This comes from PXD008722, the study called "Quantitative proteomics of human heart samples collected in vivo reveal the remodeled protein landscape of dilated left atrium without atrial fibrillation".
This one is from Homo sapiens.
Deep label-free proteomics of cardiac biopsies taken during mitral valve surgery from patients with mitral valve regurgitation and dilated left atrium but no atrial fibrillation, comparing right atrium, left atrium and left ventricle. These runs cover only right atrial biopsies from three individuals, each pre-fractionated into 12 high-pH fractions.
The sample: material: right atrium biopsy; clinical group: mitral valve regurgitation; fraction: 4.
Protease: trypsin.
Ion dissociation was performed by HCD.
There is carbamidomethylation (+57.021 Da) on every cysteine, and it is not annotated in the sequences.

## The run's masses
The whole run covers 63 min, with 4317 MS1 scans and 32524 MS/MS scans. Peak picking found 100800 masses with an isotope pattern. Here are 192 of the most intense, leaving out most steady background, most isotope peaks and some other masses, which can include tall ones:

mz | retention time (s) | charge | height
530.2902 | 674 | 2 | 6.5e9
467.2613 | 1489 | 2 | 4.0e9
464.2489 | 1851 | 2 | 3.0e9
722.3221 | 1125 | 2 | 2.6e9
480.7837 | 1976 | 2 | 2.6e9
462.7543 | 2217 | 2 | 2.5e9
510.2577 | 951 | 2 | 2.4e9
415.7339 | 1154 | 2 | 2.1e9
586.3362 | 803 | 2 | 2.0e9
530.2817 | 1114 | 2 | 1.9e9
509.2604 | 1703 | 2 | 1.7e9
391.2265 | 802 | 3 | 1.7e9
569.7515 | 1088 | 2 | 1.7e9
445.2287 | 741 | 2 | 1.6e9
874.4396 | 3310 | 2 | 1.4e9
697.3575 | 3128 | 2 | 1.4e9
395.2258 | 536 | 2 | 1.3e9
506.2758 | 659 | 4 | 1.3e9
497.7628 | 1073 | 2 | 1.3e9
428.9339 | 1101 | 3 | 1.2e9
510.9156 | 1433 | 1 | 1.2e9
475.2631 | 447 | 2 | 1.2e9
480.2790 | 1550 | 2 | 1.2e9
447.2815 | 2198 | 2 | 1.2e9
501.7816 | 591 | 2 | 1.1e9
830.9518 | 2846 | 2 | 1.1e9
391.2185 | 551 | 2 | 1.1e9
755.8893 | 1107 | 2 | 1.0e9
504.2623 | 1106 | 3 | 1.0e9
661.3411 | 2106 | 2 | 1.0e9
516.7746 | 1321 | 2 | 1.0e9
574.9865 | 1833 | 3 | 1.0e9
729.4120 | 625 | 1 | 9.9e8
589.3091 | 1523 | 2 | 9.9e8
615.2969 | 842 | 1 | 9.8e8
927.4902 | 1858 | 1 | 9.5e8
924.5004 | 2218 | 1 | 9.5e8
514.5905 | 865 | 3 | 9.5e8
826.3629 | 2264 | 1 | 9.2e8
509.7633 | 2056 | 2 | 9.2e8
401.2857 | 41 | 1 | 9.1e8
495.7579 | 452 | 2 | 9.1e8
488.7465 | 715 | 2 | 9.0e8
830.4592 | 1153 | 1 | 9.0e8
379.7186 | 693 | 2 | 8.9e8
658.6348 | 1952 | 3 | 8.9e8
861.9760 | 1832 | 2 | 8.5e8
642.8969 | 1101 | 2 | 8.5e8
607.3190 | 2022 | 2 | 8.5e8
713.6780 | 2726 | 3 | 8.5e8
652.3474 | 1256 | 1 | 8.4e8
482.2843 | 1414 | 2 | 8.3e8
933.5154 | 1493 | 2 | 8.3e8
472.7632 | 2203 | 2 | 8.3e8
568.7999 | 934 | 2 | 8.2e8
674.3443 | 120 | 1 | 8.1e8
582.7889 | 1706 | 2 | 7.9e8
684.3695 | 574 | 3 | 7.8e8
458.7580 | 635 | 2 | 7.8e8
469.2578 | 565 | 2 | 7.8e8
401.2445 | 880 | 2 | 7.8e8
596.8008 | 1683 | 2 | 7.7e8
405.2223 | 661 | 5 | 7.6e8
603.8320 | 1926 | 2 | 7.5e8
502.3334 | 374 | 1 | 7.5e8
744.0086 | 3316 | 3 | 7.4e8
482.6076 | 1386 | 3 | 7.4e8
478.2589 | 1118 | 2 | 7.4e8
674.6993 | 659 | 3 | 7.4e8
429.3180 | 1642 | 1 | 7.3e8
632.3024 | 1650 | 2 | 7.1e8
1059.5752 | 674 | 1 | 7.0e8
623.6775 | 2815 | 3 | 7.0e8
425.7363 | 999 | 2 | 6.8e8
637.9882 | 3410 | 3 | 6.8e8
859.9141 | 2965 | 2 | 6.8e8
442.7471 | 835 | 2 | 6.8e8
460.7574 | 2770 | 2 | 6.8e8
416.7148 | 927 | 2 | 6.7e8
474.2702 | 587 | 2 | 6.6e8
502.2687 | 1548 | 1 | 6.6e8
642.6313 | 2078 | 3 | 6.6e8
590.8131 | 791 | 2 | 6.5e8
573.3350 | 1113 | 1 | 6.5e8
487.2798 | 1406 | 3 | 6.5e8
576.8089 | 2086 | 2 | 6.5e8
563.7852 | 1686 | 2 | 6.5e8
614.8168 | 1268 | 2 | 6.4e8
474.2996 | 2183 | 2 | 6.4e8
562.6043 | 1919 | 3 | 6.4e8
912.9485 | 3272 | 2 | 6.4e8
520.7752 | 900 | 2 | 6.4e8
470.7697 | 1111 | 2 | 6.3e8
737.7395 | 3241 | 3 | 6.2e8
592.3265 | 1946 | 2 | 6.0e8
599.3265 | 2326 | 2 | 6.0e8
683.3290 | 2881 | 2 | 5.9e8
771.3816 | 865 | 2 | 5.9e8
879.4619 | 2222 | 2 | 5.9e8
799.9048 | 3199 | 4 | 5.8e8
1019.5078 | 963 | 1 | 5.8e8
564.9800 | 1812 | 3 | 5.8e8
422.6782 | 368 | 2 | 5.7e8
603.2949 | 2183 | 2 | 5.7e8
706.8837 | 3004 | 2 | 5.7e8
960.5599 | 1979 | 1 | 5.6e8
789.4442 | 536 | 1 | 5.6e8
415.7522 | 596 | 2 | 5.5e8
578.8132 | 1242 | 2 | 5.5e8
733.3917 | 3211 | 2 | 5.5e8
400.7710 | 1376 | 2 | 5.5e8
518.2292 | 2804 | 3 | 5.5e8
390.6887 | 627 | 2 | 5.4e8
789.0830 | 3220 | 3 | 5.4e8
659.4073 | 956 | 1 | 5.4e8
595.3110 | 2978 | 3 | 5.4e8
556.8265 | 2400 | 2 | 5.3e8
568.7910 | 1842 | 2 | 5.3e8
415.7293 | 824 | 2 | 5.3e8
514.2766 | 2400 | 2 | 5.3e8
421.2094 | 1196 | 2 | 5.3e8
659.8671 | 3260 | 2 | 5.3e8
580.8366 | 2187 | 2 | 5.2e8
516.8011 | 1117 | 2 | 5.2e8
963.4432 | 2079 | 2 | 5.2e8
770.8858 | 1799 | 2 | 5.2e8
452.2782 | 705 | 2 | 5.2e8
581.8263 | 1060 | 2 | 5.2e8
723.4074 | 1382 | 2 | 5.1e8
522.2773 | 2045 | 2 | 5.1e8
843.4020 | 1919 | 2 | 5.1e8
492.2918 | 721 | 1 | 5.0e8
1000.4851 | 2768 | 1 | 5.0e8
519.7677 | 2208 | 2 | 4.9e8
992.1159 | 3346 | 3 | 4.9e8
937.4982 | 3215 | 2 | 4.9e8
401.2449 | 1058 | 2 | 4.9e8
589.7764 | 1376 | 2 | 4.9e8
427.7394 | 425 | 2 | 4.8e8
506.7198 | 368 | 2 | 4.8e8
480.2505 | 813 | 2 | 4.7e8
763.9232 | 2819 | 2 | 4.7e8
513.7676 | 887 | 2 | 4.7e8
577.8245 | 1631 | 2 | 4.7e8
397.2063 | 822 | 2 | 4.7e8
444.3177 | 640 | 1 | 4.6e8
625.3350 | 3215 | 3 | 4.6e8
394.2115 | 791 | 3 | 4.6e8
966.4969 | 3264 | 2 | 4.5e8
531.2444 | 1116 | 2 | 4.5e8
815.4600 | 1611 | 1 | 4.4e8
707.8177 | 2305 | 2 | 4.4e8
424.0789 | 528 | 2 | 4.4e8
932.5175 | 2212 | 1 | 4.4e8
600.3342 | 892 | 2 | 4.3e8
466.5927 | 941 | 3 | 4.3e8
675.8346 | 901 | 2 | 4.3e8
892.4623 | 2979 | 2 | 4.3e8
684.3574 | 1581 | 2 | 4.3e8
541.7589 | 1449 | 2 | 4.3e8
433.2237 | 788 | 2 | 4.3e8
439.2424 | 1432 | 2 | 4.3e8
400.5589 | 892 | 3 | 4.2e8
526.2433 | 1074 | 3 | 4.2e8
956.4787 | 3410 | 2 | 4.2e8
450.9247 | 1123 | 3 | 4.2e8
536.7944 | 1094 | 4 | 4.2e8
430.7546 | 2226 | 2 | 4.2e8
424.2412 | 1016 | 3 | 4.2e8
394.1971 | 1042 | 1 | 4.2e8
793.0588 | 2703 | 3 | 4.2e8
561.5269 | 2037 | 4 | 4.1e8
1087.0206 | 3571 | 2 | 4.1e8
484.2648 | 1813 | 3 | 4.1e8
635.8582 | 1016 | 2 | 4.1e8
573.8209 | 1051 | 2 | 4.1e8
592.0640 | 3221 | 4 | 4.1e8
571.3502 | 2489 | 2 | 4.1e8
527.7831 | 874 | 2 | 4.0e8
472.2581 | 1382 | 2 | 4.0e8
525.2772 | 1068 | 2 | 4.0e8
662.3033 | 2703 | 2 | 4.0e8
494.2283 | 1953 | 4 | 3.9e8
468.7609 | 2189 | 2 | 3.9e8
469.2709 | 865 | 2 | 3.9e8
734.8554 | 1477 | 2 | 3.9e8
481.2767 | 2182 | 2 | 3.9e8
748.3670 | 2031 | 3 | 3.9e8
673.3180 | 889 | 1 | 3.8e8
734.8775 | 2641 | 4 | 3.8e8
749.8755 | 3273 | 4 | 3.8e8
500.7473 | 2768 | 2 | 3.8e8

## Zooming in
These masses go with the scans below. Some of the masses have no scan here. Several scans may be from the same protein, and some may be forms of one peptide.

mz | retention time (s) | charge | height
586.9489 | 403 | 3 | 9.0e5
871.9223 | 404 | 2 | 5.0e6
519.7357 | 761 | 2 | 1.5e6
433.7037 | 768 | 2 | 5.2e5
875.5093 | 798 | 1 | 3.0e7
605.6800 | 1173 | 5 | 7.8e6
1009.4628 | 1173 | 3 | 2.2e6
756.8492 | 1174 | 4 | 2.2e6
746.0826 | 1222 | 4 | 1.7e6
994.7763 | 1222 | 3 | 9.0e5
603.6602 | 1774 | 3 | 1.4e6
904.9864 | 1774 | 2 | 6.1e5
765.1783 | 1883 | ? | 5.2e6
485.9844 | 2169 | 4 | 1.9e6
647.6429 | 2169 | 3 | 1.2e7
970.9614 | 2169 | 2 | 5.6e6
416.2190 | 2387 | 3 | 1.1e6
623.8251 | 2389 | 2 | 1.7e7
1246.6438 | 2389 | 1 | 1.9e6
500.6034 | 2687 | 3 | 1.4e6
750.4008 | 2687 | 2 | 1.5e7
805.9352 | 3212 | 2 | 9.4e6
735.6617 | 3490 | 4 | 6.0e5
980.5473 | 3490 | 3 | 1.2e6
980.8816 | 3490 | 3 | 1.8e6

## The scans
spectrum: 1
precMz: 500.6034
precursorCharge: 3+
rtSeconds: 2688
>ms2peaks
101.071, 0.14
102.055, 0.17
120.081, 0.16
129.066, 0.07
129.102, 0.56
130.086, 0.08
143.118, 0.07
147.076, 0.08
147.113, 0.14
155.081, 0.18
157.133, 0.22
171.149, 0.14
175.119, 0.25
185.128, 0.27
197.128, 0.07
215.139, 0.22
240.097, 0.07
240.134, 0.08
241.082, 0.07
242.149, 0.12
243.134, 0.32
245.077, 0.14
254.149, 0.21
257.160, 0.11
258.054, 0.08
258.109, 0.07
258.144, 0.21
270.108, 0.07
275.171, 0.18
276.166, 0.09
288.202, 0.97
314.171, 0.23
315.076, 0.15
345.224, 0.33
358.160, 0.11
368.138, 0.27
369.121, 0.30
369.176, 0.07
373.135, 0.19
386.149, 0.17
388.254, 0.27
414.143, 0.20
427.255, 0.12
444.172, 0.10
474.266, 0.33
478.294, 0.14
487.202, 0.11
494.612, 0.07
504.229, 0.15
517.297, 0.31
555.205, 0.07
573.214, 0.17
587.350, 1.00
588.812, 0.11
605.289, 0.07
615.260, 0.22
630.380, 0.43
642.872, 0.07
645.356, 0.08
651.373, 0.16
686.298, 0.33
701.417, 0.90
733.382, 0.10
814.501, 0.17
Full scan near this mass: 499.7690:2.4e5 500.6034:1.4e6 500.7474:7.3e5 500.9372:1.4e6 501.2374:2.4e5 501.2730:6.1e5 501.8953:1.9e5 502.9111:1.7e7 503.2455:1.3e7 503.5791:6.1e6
Fragment assignments: 101.07 (immonium Q); 102.06 (immonium E); 129.10 (y(1)-18); 130.09 (y(1)-17); 147.11 (y(1)); 215.14 (a(2)); 243.13 (b(2)); 257.16 (y(2)-18); 258.14 (y(2)-17); 275.17 (y(2)); 314.17 (int AIQ(deam)); 358.16 (b(3)); 373.14 (int DEQ); 388.25 (y(3)); 427.26 (int LAIQ(deam)); 444.17 (int DEQA); 487.20 (b(4)); 517.30 (y(4)); 615.26 (b(5)); 630.38 (y(5)); 686.30 (b(6)); 701.42 (y(6)); 814.50 (y(7))
Ranked matches: {"IEDEQALAIQ(deam)LQK": "99%"}
From: Myosin-4 (MYH4, Q9Y623)

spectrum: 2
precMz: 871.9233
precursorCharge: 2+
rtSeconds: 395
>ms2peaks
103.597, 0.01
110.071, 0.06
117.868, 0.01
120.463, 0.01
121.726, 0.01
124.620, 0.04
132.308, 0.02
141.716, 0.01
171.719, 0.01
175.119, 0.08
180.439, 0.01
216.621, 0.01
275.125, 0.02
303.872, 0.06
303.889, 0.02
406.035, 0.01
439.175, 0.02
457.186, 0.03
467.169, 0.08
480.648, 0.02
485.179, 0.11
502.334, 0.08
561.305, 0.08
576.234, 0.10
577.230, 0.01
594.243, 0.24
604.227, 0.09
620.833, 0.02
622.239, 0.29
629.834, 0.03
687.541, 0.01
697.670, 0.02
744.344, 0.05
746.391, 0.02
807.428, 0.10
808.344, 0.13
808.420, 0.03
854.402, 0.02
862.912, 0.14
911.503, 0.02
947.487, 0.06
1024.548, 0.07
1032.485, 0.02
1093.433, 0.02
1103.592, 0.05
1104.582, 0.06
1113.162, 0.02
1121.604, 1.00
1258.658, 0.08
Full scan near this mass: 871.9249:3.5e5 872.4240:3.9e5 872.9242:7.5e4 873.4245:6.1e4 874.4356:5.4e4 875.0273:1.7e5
Fragment assignments: 110.07 (immonium H); 175.12 (y(1)); 275.13 (int HH); 457.19 (a(4)); 467.17 (b(4)-18); 485.18 (b(4)); 561.31 (y(10)^2); 594.24 (a(5)); 604.23 (b(5)-18); 620.83 (y(11)-18^2); 622.24 (b(5)); 629.83 (y(11)^2); 862.91 (p-18^2); 911.50 (y(8)); 1024.55 (y(9)); 1103.59 (y(10)-18); 1104.58 (y(10)-17); 1121.60 (y(10)); 1258.66 (y(11))
Ranked matches: {"EMSHHPP(ox)GHTVVKDR": "40%"}
From: Sarcoplasmic reticulum histidine-rich calcium-binding protein (HRC, P23327), if the peptide is right

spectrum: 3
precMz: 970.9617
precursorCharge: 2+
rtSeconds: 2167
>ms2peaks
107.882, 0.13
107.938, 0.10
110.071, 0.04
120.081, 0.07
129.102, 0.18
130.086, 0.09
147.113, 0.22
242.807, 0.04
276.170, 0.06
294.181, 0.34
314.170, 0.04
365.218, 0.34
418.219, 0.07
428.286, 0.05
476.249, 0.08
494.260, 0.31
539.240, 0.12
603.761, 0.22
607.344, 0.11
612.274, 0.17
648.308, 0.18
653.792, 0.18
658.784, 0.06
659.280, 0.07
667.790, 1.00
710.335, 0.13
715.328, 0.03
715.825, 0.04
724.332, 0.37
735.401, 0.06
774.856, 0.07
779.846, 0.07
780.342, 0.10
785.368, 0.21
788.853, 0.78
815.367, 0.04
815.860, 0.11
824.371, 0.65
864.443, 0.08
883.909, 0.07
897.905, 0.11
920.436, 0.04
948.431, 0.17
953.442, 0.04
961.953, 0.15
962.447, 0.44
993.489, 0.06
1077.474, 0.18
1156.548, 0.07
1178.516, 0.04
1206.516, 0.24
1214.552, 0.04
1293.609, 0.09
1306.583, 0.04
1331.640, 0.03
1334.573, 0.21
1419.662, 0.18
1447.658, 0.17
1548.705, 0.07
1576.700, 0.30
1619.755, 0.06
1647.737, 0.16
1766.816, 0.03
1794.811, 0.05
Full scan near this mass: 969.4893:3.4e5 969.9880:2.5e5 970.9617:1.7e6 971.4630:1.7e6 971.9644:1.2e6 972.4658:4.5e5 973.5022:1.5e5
Fragment assignments: 110.07 (immonium H); 120.08 (immonium F); 129.10 (y(1)-18); 130.09 (y(1)-17); 147.11 (y(1)); 276.17 (y(2)-18); 294.18 (y(2)); 314.17 (int IEA); 365.22 (y(3)); 418.22 (b(3)); 476.25 (y(4)-18); 494.26 (y(4)); 539.24 (b(8)^2); 603.76 (b(9)^2); 607.34 (y(5)); 648.31 (b(5)); 658.78 (b(10)-18^2); 659.28 (b(10)-17^2); 667.79 (b(10)^2); 715.33 (b(11)-18^2); 715.83 (b(11)-17^2); 724.33 (b(11)^2); 735.40 (y(6)); 779.85 (b(12)-18^2); 780.34 (b(12)-17^2); 785.37 (b(6)); 788.85 (b(12)^2); 815.37 (b(13)-18^2); 815.86 (b(13)-17^2); 824.37 (b(13)^2); 864.44 (y(7)); 897.91 (b(14)^2); 920.44 (a(7)); 948.43 (b(7)); 961.95 (p-18^2); 962.45 (p-17^2); 993.49 (y(8)); 1077.47 (b(8)); 1156.55 (y(9)); 1178.52 (a(9)); 1206.52 (b(9)); 1293.61 (y(10)); 1306.58 (a(10)); 1334.57 (b(10)); 1419.66 (a(11)); 1447.66 (b(11)); 1548.71 (a(12)); 1576.70 (b(12)); 1647.74 (b(13)); 1766.82 (a(14)); 1794.81 (b(14))
Ranked matches: {"NFRTEHYEEQIEAFK": "99%"}
From: Complement component C9 (C9, P02748)

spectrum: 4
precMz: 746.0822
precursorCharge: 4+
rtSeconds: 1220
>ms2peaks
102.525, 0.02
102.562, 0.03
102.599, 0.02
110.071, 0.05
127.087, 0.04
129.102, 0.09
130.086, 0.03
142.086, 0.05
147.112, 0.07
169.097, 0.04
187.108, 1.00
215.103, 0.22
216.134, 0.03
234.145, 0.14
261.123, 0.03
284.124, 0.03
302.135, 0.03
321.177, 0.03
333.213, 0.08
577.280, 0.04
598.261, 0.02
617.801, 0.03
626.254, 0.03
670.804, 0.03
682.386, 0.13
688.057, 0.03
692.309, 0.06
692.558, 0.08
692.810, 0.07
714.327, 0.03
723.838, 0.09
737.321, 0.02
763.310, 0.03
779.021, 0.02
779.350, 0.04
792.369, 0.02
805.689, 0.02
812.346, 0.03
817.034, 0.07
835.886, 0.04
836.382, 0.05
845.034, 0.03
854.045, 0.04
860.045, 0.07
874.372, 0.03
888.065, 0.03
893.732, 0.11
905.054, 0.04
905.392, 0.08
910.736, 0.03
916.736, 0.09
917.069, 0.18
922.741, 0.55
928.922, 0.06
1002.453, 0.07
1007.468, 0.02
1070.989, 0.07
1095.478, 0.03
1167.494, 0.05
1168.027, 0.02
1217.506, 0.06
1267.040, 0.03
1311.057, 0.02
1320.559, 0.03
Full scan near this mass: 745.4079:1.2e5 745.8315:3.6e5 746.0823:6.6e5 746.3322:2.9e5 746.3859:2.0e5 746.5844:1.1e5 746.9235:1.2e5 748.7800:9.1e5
Fragment assignments: 110.07 (immonium H); 129.10 (y(1)-18); 130.09 (y(1)-17); 147.11 (y(1)); 187.11 (a(2)); 215.10 (b(2)); 216.13 (y(2)-18); 234.15 (y(2)); 284.12 (b(3)-18); 302.14 (b(3)); 333.21 (y(3)); 577.28 (y(5)); 617.80 (y(10)^2); 692.31 (y(6)); 714.33 (y(17)^3); 723.84 (y(12)^2); 779.02 (y(19)^3); 779.35 (y(19)^3 M+1); 792.37 (y(13)^2); 817.03 (y(20)^3); 835.89 (y(14)^2); 836.38 (y(14)^2 M+1); 845.03 (b(21)^3); 860.05 (y(21)^3); 893.73 (y(22)^3); 922.74 (y(23)^3); 928.92 (y(15)^2); 1002.45 (y(16)^2); 1070.99 (y(17)^2); 1168.03 (y(19)^2); 1267.04 (b(21)^2)
Ranked matches: {"DVSTENGHHFWSHPDREKEDEDVSK via the M+1 peak": "90%", "DVSTEN(deam)GHHFWSHPDREKEDEDVSK": "5%"}
From: Sarcoplasmic reticulum histidine-rich calcium-binding protein (HRC, P23327)

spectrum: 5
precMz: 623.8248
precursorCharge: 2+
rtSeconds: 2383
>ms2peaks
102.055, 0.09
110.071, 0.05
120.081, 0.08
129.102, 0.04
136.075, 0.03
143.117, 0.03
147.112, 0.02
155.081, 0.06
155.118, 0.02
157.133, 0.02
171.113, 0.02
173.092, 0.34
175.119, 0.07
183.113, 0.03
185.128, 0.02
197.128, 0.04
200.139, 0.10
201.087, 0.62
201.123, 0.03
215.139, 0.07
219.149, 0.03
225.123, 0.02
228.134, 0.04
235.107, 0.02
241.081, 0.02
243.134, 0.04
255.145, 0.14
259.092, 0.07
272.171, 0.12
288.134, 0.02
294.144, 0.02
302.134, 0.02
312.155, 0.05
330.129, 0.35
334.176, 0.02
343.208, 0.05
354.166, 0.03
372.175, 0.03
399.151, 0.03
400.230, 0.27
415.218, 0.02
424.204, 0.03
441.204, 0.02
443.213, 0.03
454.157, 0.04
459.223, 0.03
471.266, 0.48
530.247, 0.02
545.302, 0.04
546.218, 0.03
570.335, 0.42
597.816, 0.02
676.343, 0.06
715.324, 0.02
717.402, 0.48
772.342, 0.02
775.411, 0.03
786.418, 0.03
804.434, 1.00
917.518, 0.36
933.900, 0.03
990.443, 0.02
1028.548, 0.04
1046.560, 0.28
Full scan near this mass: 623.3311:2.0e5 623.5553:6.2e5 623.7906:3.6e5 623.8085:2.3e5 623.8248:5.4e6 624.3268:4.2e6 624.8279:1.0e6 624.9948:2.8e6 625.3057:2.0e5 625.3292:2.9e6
Fragment assignments: 102.06 (immonium E); 120.08 (immonium F); 143.12 (int VA-28); 171.11 (int VA); 173.09 (a(2)); 175.12 (y(1)); 183.11 (int LS-18); 201.09 (b(2)); 201.12 (int LS); 215.14 (int EL-28); 225.12 (int EL-18); 228.13 (int VAG); 235.11 (int SF); 241.08 (int EE-18); 243.13 (int EL); 255.15 (y(2)-17); 259.09 (int EE); 272.17 (y(2)); 302.13 (a(3)); 330.13 (b(3)); 334.18 (int SFV); 343.21 (y(3)); 354.17 (int EEL-18); 372.18 (int EEL); 400.23 (y(4)); 415.22 (a(4)); 443.21 (b(4)); 471.27 (y(5)); 530.25 (b(5)); 570.34 (y(6)); 717.40 (y(7)); 786.42 (y(8)-18); 804.43 (y(8)); 917.52 (y(9)); 1028.55 (y(10)-18); 1046.56 (y(10))
Ranked matches: {"AEELSFVAGAPR": "99%"}
From: Integrin alpha-7 (ITGA7, Q13683)

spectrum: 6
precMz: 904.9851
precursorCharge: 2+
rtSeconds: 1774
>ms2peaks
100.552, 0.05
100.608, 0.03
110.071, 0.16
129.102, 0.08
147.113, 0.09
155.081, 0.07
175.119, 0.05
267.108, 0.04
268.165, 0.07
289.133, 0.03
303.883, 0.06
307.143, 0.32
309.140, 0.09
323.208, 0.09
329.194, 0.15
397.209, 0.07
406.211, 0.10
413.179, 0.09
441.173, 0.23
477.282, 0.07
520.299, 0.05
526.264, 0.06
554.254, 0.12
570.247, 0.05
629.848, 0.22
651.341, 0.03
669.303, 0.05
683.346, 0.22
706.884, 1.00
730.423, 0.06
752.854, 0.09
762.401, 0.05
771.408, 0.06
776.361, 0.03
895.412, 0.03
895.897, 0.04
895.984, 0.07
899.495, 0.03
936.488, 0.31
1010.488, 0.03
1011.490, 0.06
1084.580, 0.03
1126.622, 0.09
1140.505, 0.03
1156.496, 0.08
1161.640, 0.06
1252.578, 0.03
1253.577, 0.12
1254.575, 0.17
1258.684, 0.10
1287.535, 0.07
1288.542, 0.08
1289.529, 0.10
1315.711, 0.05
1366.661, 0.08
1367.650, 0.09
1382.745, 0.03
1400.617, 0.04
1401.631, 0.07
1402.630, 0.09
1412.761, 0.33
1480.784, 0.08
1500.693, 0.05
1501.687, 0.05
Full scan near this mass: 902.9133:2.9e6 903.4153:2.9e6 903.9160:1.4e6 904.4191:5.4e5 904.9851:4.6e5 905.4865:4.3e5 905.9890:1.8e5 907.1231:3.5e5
Fragment assignments: 155.08 (b(2)); 175.12 (y(1)); 268.17 (b(3)); 323.21 (int PPK); 329.19 (y(3)); 397.21 (b(4)); 477.28 (int PGPPK); 629.85 (y(12)^2); 683.35 (y(6)); 706.88 (y(14)^2); 762.40 (y(15)-18^2); 771.41 (y(15)^2); 895.98 (p-18^2); 936.49 (y(9)); 1126.62 (b(12)); 1161.64 (y(11)); 1258.68 (y(12)); 1315.71 (y(13)); 1412.76 (y(14)); 1480.78 (b(15))
Ranked matches: {"GPLEPGPPKPGVPQEPGR": "99%"}
From: RanBP-type and C3HC4-type zinc finger-containing protein 1 (RBCK1, Q9BYM8)

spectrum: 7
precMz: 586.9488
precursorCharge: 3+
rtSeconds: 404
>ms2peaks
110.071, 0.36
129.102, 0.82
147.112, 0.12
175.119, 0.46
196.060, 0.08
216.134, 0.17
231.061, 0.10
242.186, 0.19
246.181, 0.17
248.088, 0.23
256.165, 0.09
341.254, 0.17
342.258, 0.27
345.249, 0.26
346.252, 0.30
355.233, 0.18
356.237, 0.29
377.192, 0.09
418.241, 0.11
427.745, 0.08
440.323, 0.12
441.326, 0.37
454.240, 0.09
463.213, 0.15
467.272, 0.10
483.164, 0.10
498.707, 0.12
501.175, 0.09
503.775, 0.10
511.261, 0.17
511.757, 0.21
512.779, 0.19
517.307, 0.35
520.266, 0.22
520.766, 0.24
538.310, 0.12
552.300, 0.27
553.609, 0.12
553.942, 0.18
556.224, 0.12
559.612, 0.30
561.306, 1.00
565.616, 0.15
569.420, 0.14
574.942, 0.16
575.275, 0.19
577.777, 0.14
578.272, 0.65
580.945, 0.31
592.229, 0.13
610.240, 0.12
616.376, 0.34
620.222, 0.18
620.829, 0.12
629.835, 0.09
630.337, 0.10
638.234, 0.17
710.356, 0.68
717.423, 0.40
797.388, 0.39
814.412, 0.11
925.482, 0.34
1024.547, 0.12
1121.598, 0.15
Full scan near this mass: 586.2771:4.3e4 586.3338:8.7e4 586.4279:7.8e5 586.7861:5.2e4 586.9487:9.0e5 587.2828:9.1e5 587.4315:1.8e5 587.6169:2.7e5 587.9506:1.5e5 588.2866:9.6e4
Fragment assignments: 110.07 (immonium H); 175.12 (y(1)); 418.24 (y(3)); 427.75 (y(7)^2); 483.16 (b(4)-18); 501.18 (b(4)); 503.78 (y(9)-18^2); 512.78 (y(9)^2); 517.31 (y(4)); 552.30 (y(10)-18^2); 561.31 (y(10)^2); 565.62 (p-64^3); 580.95 (p-18^3); 610.24 (a(5)); 616.38 (y(5)); 620.22 (b(5)-18); 620.83 (y(11)-18^2); 629.84 (y(11)^2); 630.34 (y(11)^2 M+1); 638.23 (b(5)); 717.42 (y(6)); 1024.55 (y(9)); 1121.60 (y(10))
Ranked matches: {"EM(ox)SHHPP(ox)GHTVVKDR": "70%"}
From: Sarcoplasmic reticulum histidine-rich calcium-binding protein (HRC, P23327), if the peptide is right

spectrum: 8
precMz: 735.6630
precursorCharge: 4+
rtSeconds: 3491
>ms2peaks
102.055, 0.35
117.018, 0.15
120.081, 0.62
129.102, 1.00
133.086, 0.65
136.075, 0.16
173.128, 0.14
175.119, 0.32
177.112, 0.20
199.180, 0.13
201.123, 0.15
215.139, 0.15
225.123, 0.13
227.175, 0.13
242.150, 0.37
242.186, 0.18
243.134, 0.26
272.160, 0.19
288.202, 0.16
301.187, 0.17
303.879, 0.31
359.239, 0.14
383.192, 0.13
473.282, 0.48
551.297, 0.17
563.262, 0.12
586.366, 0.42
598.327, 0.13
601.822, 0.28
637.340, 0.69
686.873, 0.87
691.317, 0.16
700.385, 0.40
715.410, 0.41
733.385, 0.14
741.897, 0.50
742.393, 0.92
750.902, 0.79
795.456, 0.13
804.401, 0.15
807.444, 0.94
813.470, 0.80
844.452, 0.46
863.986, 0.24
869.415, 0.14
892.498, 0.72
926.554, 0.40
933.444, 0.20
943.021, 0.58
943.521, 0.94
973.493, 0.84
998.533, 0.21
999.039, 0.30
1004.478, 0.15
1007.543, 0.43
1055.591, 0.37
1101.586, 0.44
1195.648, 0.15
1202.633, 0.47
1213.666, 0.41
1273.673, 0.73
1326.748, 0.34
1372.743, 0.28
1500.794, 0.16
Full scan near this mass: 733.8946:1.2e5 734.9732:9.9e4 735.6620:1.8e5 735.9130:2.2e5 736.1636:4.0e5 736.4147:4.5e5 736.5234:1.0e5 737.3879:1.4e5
Fragment assignments: 102.06 (immonium E); 173.13 (int TV-28); 175.12 (y(1)); 199.18 (int LL-28); 201.12 (int TV); 215.14 (int EL-28); 225.12 (int EL-18); 227.18 (int LL); 242.15 (int IQ); 242.19 (b(2)); 243.13 (int EL); 272.16 (int TGL); 288.20 (y(2)); 301.19 (int ATK); 359.24 (y(3)); 473.28 (y(4)); 551.30 (y(9)^2); 586.37 (y(5)); 598.33 (b(11)-18^2); 601.82 (y(10)^2); 637.34 (y(11)^2); 686.87 (y(12)^2); 700.39 (b(6)); 715.41 (y(6)); 741.90 (y(13)-18^2); 742.39 (y(13)-17^2); 750.90 (y(13)^2); 795.46 (b(7)-18); 807.44 (y(14)^2); 813.47 (b(7)); 844.45 (y(7)); 863.99 (y(15)^2); 892.50 (y(16)^2); 926.55 (b(8)); 943.02 (y(17)^2); 943.52 (y(17)^2 M+1); 973.49 (y(8)); 998.53 (y(18)-18^2); 999.04 (y(18)-18^2 M+1); 1007.54 (y(18)^2); 1055.59 (b(9)); 1101.59 (y(9)); 1195.65 (b(11)-18); 1202.63 (y(10)); 1213.67 (b(11)); 1273.67 (y(11)); 1326.75 (b(12)); 1372.74 (y(12)); 1500.79 (y(13))
Ranked matches: {"LKTVEELLETGLIQVATKEEELNAIR": "98%"}
From: Kinectin (KTN1, Q86UP2)

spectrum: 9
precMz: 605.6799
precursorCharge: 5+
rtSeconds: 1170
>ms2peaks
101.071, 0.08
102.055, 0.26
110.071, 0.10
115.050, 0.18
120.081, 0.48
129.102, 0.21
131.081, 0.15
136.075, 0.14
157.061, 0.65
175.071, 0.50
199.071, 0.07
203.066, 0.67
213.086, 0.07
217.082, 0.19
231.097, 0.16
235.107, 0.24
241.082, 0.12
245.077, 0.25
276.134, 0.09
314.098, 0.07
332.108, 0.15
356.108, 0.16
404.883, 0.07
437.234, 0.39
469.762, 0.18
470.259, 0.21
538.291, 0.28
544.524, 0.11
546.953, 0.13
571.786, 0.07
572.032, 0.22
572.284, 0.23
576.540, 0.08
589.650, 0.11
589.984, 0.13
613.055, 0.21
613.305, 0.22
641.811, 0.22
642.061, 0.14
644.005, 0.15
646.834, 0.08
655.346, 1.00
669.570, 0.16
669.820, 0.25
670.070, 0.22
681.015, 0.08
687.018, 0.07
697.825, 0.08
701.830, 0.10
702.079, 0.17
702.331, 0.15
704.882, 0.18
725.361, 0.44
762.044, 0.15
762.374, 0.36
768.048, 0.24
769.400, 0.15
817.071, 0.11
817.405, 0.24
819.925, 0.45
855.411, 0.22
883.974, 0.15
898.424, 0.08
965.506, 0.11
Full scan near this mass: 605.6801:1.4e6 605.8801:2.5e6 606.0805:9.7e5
Fragment assignments: 101.07 (immonium Q); 102.06 (immonium E); 110.07 (immonium H); 120.08 (immonium F); 136.08 (immonium Y); 175.07 (a(2)); 203.07 (b(2)); 213.09 (int TE-18); 217.08 (int DE-28); 231.10 (int TE); 245.08 (int DE); 276.13 (int FQ); 314.10 (b(3)-18); 332.11 (b(3)); 404.88 (y(9)^3); 437.23 (y(10)^3); 469.76 (y(7)^2); 470.26 (y(11)^3); 538.29 (y(8)^2); 546.95 (y(13)^3); 589.65 (y(14)^3); 589.98 (y(14)^3 M+1); 644.01 (y(15)^3); 646.83 (y(10)-17^2); 655.35 (y(10)^2); 687.02 (y(16)^3); 704.88 (y(11)^2); 725.36 (y(17)^3); 768.05 (y(18)^3); 769.40 (y(12)^2); 817.07 (y(19)^3); 817.41 (y(19)^3 M+1); 819.93 (y(13)^2); 855.41 (y(20)^3); 883.97 (y(14)^2); 898.42 (y(21)^3); 965.51 (y(15)^2)
Ranked matches: {"SDEEDFQDEYKTEVPHHHHHRVPR": "99%"}
From: Sarcoplasmic reticulum histidine-rich calcium-binding protein (HRC, P23327)

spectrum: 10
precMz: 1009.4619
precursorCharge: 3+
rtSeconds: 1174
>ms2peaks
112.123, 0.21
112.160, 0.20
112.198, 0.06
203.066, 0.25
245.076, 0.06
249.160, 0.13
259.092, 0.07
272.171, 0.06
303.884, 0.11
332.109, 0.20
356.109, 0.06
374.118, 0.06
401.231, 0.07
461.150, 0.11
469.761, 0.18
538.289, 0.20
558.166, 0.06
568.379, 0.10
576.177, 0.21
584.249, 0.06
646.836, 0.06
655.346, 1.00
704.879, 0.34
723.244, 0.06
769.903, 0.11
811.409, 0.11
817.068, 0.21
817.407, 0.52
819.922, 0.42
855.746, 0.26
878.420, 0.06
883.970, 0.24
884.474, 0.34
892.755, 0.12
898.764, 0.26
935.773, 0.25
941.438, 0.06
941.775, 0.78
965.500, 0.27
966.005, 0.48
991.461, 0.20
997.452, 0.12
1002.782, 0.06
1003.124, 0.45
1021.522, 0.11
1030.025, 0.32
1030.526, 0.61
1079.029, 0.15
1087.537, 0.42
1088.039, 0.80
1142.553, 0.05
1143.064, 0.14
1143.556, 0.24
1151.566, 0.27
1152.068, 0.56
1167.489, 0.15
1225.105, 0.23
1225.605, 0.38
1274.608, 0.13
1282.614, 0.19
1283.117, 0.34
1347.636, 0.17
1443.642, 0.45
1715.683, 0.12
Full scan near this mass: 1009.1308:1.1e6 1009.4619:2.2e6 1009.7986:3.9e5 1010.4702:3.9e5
Fragment assignments: 203.07 (b(2)); 245.08 (int DE); 259.09 (int EE); 272.17 (y(2)); 332.11 (b(3)); 356.11 (int DEE-18); 374.12 (int DEE); 401.23 (y(6)^2); 461.15 (b(4)); 469.76 (y(7)^2); 538.29 (y(8)^2); 558.17 (b(5)-18); 576.18 (b(5)); 646.84 (y(10)-17^2); 655.35 (y(10)^2); 704.88 (y(11)^2); 723.24 (b(6)); 811.41 (y(13)-17^2); 819.92 (y(13)^2); 883.97 (y(14)^2); 884.47 (y(14)^2 M+1); 941.44 (y(22)^3); 941.78 (y(22)^3 M+1); 965.50 (y(15)^2); 966.01 (y(15)^2 M+1); 1002.78 (p-18^3); 1003.12 (p-17^3); 1030.03 (y(16)^2); 1030.53 (y(16)^2 M+1); 1079.03 (y(17)-17^2); 1087.54 (y(17)^2); 1088.04 (y(17)^2 M+1); 1142.55 (y(18)-18^2); 1143.06 (y(18)-18^2 M+1); 1143.56 (y(18)-18^2 M+2); 1151.57 (y(18)^2); 1152.07 (y(18)^2 M+1); 1225.11 (y(19)^2); 1225.61 (y(19)^2 M+1); 1282.61 (y(20)^2); 1283.12 (y(20)^2 M+1); 1715.68 (b(14))
Ranked matches: {"SDEEDFQDEYKTEVPHHHHHRVPR via the M+2 peak": "98%"}
From: Sarcoplasmic reticulum histidine-rich calcium-binding protein (HRC, P23327)

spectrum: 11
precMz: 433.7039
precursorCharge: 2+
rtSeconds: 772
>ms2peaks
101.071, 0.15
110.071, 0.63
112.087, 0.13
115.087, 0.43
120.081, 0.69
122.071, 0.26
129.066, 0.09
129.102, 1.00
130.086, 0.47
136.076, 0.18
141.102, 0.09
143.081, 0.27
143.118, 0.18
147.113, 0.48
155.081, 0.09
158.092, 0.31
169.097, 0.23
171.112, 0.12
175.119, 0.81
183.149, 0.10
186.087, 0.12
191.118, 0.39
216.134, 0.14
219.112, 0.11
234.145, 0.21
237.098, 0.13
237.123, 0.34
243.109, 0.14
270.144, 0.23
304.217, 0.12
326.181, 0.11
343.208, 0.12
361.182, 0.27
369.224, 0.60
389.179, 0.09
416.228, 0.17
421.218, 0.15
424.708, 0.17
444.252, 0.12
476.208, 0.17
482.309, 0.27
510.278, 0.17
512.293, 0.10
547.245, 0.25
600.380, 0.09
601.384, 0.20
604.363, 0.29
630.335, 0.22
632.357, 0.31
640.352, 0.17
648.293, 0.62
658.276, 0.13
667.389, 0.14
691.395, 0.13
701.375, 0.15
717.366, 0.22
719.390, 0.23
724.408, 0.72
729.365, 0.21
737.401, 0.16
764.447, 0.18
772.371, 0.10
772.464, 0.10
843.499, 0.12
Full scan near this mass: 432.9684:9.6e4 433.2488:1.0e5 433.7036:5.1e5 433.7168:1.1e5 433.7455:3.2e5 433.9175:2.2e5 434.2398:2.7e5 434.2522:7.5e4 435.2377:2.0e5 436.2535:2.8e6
Fragment assignments: nothing assigned
Ranked matches: unidentified

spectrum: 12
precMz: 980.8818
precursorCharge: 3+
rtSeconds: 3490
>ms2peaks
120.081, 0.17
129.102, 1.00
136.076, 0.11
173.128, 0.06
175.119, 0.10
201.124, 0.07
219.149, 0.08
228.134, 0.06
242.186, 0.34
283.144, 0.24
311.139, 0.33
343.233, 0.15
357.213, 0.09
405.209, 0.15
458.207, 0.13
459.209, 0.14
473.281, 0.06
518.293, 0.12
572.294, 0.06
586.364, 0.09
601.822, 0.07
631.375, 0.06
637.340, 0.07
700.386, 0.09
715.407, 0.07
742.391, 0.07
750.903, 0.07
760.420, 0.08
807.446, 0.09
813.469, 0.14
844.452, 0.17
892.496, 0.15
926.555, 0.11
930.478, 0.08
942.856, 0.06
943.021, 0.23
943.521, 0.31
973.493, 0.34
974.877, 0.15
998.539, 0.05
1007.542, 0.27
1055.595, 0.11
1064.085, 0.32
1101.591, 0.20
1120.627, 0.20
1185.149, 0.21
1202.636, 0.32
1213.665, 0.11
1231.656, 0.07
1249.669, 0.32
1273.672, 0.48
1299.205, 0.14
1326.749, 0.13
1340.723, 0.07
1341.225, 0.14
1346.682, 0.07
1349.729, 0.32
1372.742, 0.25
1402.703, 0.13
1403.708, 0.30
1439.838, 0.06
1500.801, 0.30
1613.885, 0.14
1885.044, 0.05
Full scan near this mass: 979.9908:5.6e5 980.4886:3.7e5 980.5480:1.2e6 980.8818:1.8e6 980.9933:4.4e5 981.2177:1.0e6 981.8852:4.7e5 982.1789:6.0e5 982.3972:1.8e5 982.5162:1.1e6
Fragment assignments: 173.13 (int TV-28); 175.12 (y(1)); 201.12 (int TV); 228.13 (int QV); 242.19 (b(2)); 343.23 (b(3)); 459.21 (int TVEE); 473.28 (y(4)); 586.36 (y(5)); 601.82 (y(10)^2); 637.34 (y(11)^2); 700.39 (b(6)); 715.41 (y(6)); 742.39 (y(13)-17^2); 750.90 (y(13)^2); 807.45 (y(14)^2); 813.47 (b(7)); 844.45 (y(7)); 892.50 (y(16)^2); 926.56 (b(8)); 942.86 (y(25)^3); 943.02 (y(17)^2); 943.52 (y(17)^2 M+1); 973.49 (y(8)); 974.88 (p-17^3); 998.54 (y(18)-18^2); 1007.54 (y(18)^2); 1055.60 (b(9)); 1064.09 (y(19)^2); 1101.59 (y(9)); 1120.63 (y(20)^2); 1185.15 (y(21)^2); 1202.64 (y(10)); 1213.67 (b(11)); 1249.67 (y(22)^2); 1273.67 (y(11)); 1299.21 (y(23)^2); 1326.75 (b(12)); 1340.72 (y(24)-18^2); 1341.23 (y(24)-17^2); 1349.73 (y(24)^2); 1372.74 (y(12)); 1439.84 (b(13)); 1500.80 (y(13)); 1613.89 (y(14)); 1885.04 (y(17))
Ranked matches: {"LKTVEELLETGLIQVATKEEELNAIR via the M+1 peak": "99%"}
From: Kinectin (KTN1, Q86UP2)

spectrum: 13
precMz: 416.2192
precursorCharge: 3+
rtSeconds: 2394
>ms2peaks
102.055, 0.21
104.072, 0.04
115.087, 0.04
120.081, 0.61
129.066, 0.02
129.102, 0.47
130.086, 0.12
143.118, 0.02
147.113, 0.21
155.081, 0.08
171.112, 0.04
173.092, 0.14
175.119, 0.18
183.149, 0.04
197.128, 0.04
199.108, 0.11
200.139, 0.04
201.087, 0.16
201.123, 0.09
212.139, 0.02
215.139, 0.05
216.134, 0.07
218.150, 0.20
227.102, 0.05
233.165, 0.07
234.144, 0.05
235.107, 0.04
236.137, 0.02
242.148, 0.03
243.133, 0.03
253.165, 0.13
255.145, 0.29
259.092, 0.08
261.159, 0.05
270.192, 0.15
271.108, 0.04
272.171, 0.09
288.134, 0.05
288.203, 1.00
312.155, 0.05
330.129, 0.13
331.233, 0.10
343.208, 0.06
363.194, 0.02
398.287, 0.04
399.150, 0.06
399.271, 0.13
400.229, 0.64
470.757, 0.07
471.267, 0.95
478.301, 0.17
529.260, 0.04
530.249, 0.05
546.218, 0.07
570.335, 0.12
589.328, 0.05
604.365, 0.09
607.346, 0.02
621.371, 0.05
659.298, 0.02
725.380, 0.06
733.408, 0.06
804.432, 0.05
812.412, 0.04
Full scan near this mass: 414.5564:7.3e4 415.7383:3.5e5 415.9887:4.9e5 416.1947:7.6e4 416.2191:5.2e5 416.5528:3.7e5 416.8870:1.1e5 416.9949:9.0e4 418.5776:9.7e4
Same neutral mass as scan 5, in a different charge state and at about the same time. Recurring here: scan 5's b(5), y(1), y(2), y(3), y(4), y(5), y(6) and y(8).
Fragment assignments: 102.06 (immonium E); 120.08 (immonium F); 129.07 (int AG); 143.12 (int VA-28); 171.11 (int VA); 173.09 (a(2)); 175.12 (y(1)); 201.09 (b(2)); 201.12 (int LS); 215.14 (int EL-28); 235.11 (int SF); 236.14 (y(5)^2); 243.13 (int EL); 255.15 (y(2)-17); 259.09 (int EE); 272.17 (y(2)); 330.13 (b(3)); 343.21 (y(3)); 400.23 (y(4)); 471.27 (y(5)); 530.25 (b(5)); 570.34 (y(6)); 659.30 (b(6)-18); 804.43 (y(8))
Ranked matches: {"AEELSFVAGAPR": "99%"}
From: Integrin alpha-7 (ITGA7, Q13683)

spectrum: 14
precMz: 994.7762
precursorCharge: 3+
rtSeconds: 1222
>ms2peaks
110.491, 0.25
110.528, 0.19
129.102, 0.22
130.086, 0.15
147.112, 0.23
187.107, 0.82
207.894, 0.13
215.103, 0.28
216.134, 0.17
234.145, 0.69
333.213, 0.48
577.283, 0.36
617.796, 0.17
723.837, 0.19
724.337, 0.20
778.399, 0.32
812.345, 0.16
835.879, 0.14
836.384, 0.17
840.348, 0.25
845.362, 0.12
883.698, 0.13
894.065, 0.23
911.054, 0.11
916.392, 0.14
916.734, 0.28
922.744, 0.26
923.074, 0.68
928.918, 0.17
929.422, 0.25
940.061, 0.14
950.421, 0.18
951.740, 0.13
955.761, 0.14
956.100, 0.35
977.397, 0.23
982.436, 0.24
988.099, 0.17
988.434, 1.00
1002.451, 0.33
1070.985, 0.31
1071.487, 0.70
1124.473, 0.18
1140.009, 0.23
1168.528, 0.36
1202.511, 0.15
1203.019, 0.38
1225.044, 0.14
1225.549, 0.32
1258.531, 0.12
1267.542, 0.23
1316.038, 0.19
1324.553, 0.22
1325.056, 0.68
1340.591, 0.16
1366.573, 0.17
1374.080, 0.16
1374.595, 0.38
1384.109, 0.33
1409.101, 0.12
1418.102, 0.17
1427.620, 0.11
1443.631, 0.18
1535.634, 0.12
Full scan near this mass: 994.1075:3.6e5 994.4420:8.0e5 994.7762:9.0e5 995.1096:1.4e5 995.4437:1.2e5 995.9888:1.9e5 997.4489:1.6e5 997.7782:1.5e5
Fragment assignments: 129.10 (y(1)-18); 130.09 (y(1)-17); 147.11 (y(1)); 187.11 (a(2)); 215.10 (b(2)); 216.13 (y(2)-18); 234.15 (y(2)); 333.21 (y(3)); 577.28 (y(5)); 617.80 (y(10)^2); 723.84 (y(12)^2); 724.34 (y(12)^2 M+1); 812.35 (a(8)); 835.88 (y(14)^2); 836.38 (y(14)^2 M+1); 840.35 (b(8)); 922.74 (y(23)^3); 923.07 (y(23)^3 M+1); 928.92 (y(15)^2); 929.42 (y(15)^2 M+1); 955.76 (y(24)^3); 956.10 (y(24)^3 M+1); 977.40 (b(9)); 988.10 (p-18^3); 988.43 (p-17^3); 1002.45 (y(16)^2); 1070.99 (y(17)^2); 1071.49 (b(18)-18^2); 1124.47 (b(10)); 1202.51 (b(20)^2); 1203.02 (b(20)^2 M+1); 1225.04 (y(20)^2); 1225.55 (y(20)^2 M+1); 1258.53 (b(21)-17^2); 1316.04 (b(22)-17^2); 1324.55 (b(22)^2); 1325.06 (b(22)^2 M+1); 1374.08 (b(23)^2); 1374.60 (y(23)-18^2); 1409.10 (b(24)-17^2)
Ranked matches: {"DVSTENGHHFWSHPDREKEDEDVSK via the M+2 peak": "99%"}
From: Sarcoplasmic reticulum histidine-rich calcium-binding protein (HRC, P23327)

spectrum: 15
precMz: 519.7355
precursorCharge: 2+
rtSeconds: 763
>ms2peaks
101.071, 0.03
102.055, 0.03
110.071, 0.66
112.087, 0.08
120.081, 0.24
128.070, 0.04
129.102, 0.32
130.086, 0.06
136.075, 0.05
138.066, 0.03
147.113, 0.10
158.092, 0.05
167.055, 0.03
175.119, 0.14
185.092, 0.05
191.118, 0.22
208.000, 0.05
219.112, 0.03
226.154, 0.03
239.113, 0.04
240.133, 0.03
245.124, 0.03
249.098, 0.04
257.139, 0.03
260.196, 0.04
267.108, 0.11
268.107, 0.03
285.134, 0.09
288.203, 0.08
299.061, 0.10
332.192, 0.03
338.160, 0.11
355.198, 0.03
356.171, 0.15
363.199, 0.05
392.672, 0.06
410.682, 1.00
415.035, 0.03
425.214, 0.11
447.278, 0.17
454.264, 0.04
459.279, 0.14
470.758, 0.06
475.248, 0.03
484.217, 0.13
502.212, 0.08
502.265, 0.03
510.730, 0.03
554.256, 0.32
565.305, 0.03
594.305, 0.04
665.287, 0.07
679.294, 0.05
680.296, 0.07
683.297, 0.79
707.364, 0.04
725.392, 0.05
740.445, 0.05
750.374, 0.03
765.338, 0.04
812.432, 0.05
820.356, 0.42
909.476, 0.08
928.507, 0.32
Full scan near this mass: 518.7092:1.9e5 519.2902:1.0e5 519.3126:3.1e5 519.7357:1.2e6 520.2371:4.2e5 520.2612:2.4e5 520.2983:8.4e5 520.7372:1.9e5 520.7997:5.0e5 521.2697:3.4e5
Fragment assignments: 102.06 (immonium E); 110.07 (immonium H); 112.09 (immonium R-17); 120.08 (immonium F); 136.08 (immonium Y); 158.09 (y(1)-17); 175.12 (y(1)); 191.12 (a(2)); 219.11 (b(2)); 239.11 (int HE-28); 245.12 (y(2)-17); 249.10 (int HE-18); 257.14 (int FH-28); 267.11 (int HE); 285.13 (int FH); 338.16 (b(3)-18); 356.17 (b(3)); 410.68 (y(6)^2); 425.21 (y(3)); 484.22 (y(7)^2); 510.73 (p-18^2); 554.26 (y(4)); 665.29 (y(5)-18); 683.30 (y(5)); 820.36 (y(6))
Ranked matches: {"AFHEEYSR": "99%"}
From: Ubiquitin carboxyl-terminal hydrolase 28 (USP28, Q96RU2)

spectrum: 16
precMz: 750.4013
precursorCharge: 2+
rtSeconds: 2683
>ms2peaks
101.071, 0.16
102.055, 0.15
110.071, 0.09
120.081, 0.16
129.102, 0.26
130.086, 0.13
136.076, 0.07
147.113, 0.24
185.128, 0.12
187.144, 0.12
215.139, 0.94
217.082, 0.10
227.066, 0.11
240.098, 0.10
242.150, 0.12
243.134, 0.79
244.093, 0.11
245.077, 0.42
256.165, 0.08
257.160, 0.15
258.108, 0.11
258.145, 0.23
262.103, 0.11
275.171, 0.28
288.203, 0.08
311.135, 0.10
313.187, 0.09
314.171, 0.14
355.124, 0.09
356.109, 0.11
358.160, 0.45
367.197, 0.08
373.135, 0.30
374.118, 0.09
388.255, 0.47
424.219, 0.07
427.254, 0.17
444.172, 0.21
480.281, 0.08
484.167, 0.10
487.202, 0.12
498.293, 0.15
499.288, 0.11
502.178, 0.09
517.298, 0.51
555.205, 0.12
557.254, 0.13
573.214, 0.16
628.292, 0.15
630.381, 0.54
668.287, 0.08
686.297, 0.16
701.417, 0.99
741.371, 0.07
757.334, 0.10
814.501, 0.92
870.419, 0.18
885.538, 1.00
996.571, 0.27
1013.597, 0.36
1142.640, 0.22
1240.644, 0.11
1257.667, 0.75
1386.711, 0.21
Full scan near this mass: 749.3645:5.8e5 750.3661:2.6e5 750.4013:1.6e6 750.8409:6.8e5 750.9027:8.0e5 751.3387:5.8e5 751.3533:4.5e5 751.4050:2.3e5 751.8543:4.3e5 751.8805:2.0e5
Same neutral mass as scan 1, in a different charge state and at about the same time. Recurring here: scan 1's b(6), y(1), y(2), y(3), y(4), y(5), y(6) and y(7).
Fragment assignments: 101.07 (immonium Q); 102.06 (immonium E); 129.10 (y(1)-18); 130.09 (y(1)-17); 147.11 (y(1)); 185.13 (int AL); 215.14 (a(2)); 217.08 (int ED-28); 227.07 (int ED-18); 240.10 (int EQ-18); 242.15 (int LQ); 243.13 (b(2)); 245.08 (int ED); 256.17 (int ALA); 257.16 (y(2)-18); 258.11 (int EQ); 258.15 (y(2)-17); 275.17 (y(2)); 313.19 (int QAL); 314.17 (int AIQ(deam)); 355.12 (int DEQ-18); 356.11 (int EDE-18); 358.16 (b(3)); 373.14 (int DEQ); 374.12 (int EDE); 388.26 (y(3)); 427.25 (int LAIQ(deam)); 444.17 (int DEQA); 487.20 (b(4)); 499.29 (y(4)-18); 502.18 (int EDEQ); 517.30 (y(4)); 630.38 (y(5)); 668.29 (b(6)-18); 686.30 (b(6)); 701.42 (y(6)); 814.50 (y(7)); 870.42 (b(8)); 885.54 (y(8)); 996.57 (y(9)-17); 1013.60 (y(9)); 1142.64 (y(10)); 1240.64 (y(11)-17); 1257.67 (y(11)); 1386.71 (y(12))
Ranked matches: {"IEDEQALAIQ(deam)LQK": "99%"}
From: Myosin-4 (MYH4, Q9Y623)

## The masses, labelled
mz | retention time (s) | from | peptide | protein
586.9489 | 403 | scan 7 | EM(ox)SHHPP(ox)GHTVVKDR (uncertain) | HRC, if the peptide is right
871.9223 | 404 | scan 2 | EMSHHPP(ox)GHTVVKDR (only a guess) | HRC, if the peptide is right
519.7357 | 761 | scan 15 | AFHEEYSR | USP28
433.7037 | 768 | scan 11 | unknown | -
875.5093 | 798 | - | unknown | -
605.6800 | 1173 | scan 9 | SDEEDFQDEYKTEVPHHHHHRVPR | HRC
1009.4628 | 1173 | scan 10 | SDEEDFQDEYKTEVPHHHHHRVPR via the M+2 peak | HRC
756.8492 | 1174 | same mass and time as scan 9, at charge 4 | SDEEDFQDEYKTEVPHHHHHRVPR | HRC
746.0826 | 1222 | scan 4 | DVSTENGHHFWSHPDREKEDEDVSK via the M+1 peak | HRC
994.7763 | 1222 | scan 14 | DVSTENGHHFWSHPDREKEDEDVSK via the M+2 peak | HRC
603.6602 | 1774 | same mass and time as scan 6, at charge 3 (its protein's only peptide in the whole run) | GPLEPGPPKPGVPQEPGR | RBCK1 (rests on one peptide)
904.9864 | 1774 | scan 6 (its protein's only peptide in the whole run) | GPLEPGPPKPGVPQEPGR | RBCK1 (rests on one peptide)
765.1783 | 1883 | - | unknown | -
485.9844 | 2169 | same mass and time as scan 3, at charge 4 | NFRTEHYEEQIEAFK | C9
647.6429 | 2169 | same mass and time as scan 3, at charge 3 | NFRTEHYEEQIEAFK | C9
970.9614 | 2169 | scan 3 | NFRTEHYEEQIEAFK | C9
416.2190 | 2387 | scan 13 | AEELSFVAGAPR | ITGA7
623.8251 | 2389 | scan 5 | AEELSFVAGAPR | ITGA7
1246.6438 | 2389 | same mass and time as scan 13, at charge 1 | AEELSFVAGAPR | ITGA7
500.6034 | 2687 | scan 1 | IEDEQALAIQ(deam)LQK | MYH4
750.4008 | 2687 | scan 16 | IEDEQALAIQ(deam)LQK | MYH4
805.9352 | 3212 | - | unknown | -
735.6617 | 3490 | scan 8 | LKTVEELLETGLIQVATKEEELNAIR | KTN1
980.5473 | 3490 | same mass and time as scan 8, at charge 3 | LKTVEELLETGLIQVATKEEELNAIR | KTN1
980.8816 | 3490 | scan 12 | LKTVEELLETGLIQVATKEEELNAIR via the M+1 peak | KTN1

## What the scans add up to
- Scans 4, 9, 10 and 14: 2 peptides of Sarcoplasmic reticulum histidine-rich calcium-binding protein (HRC, P23327). These scans cover residues 73-97 and 401-424 of its 699 residues. Scans 2 and 7 may belong here too.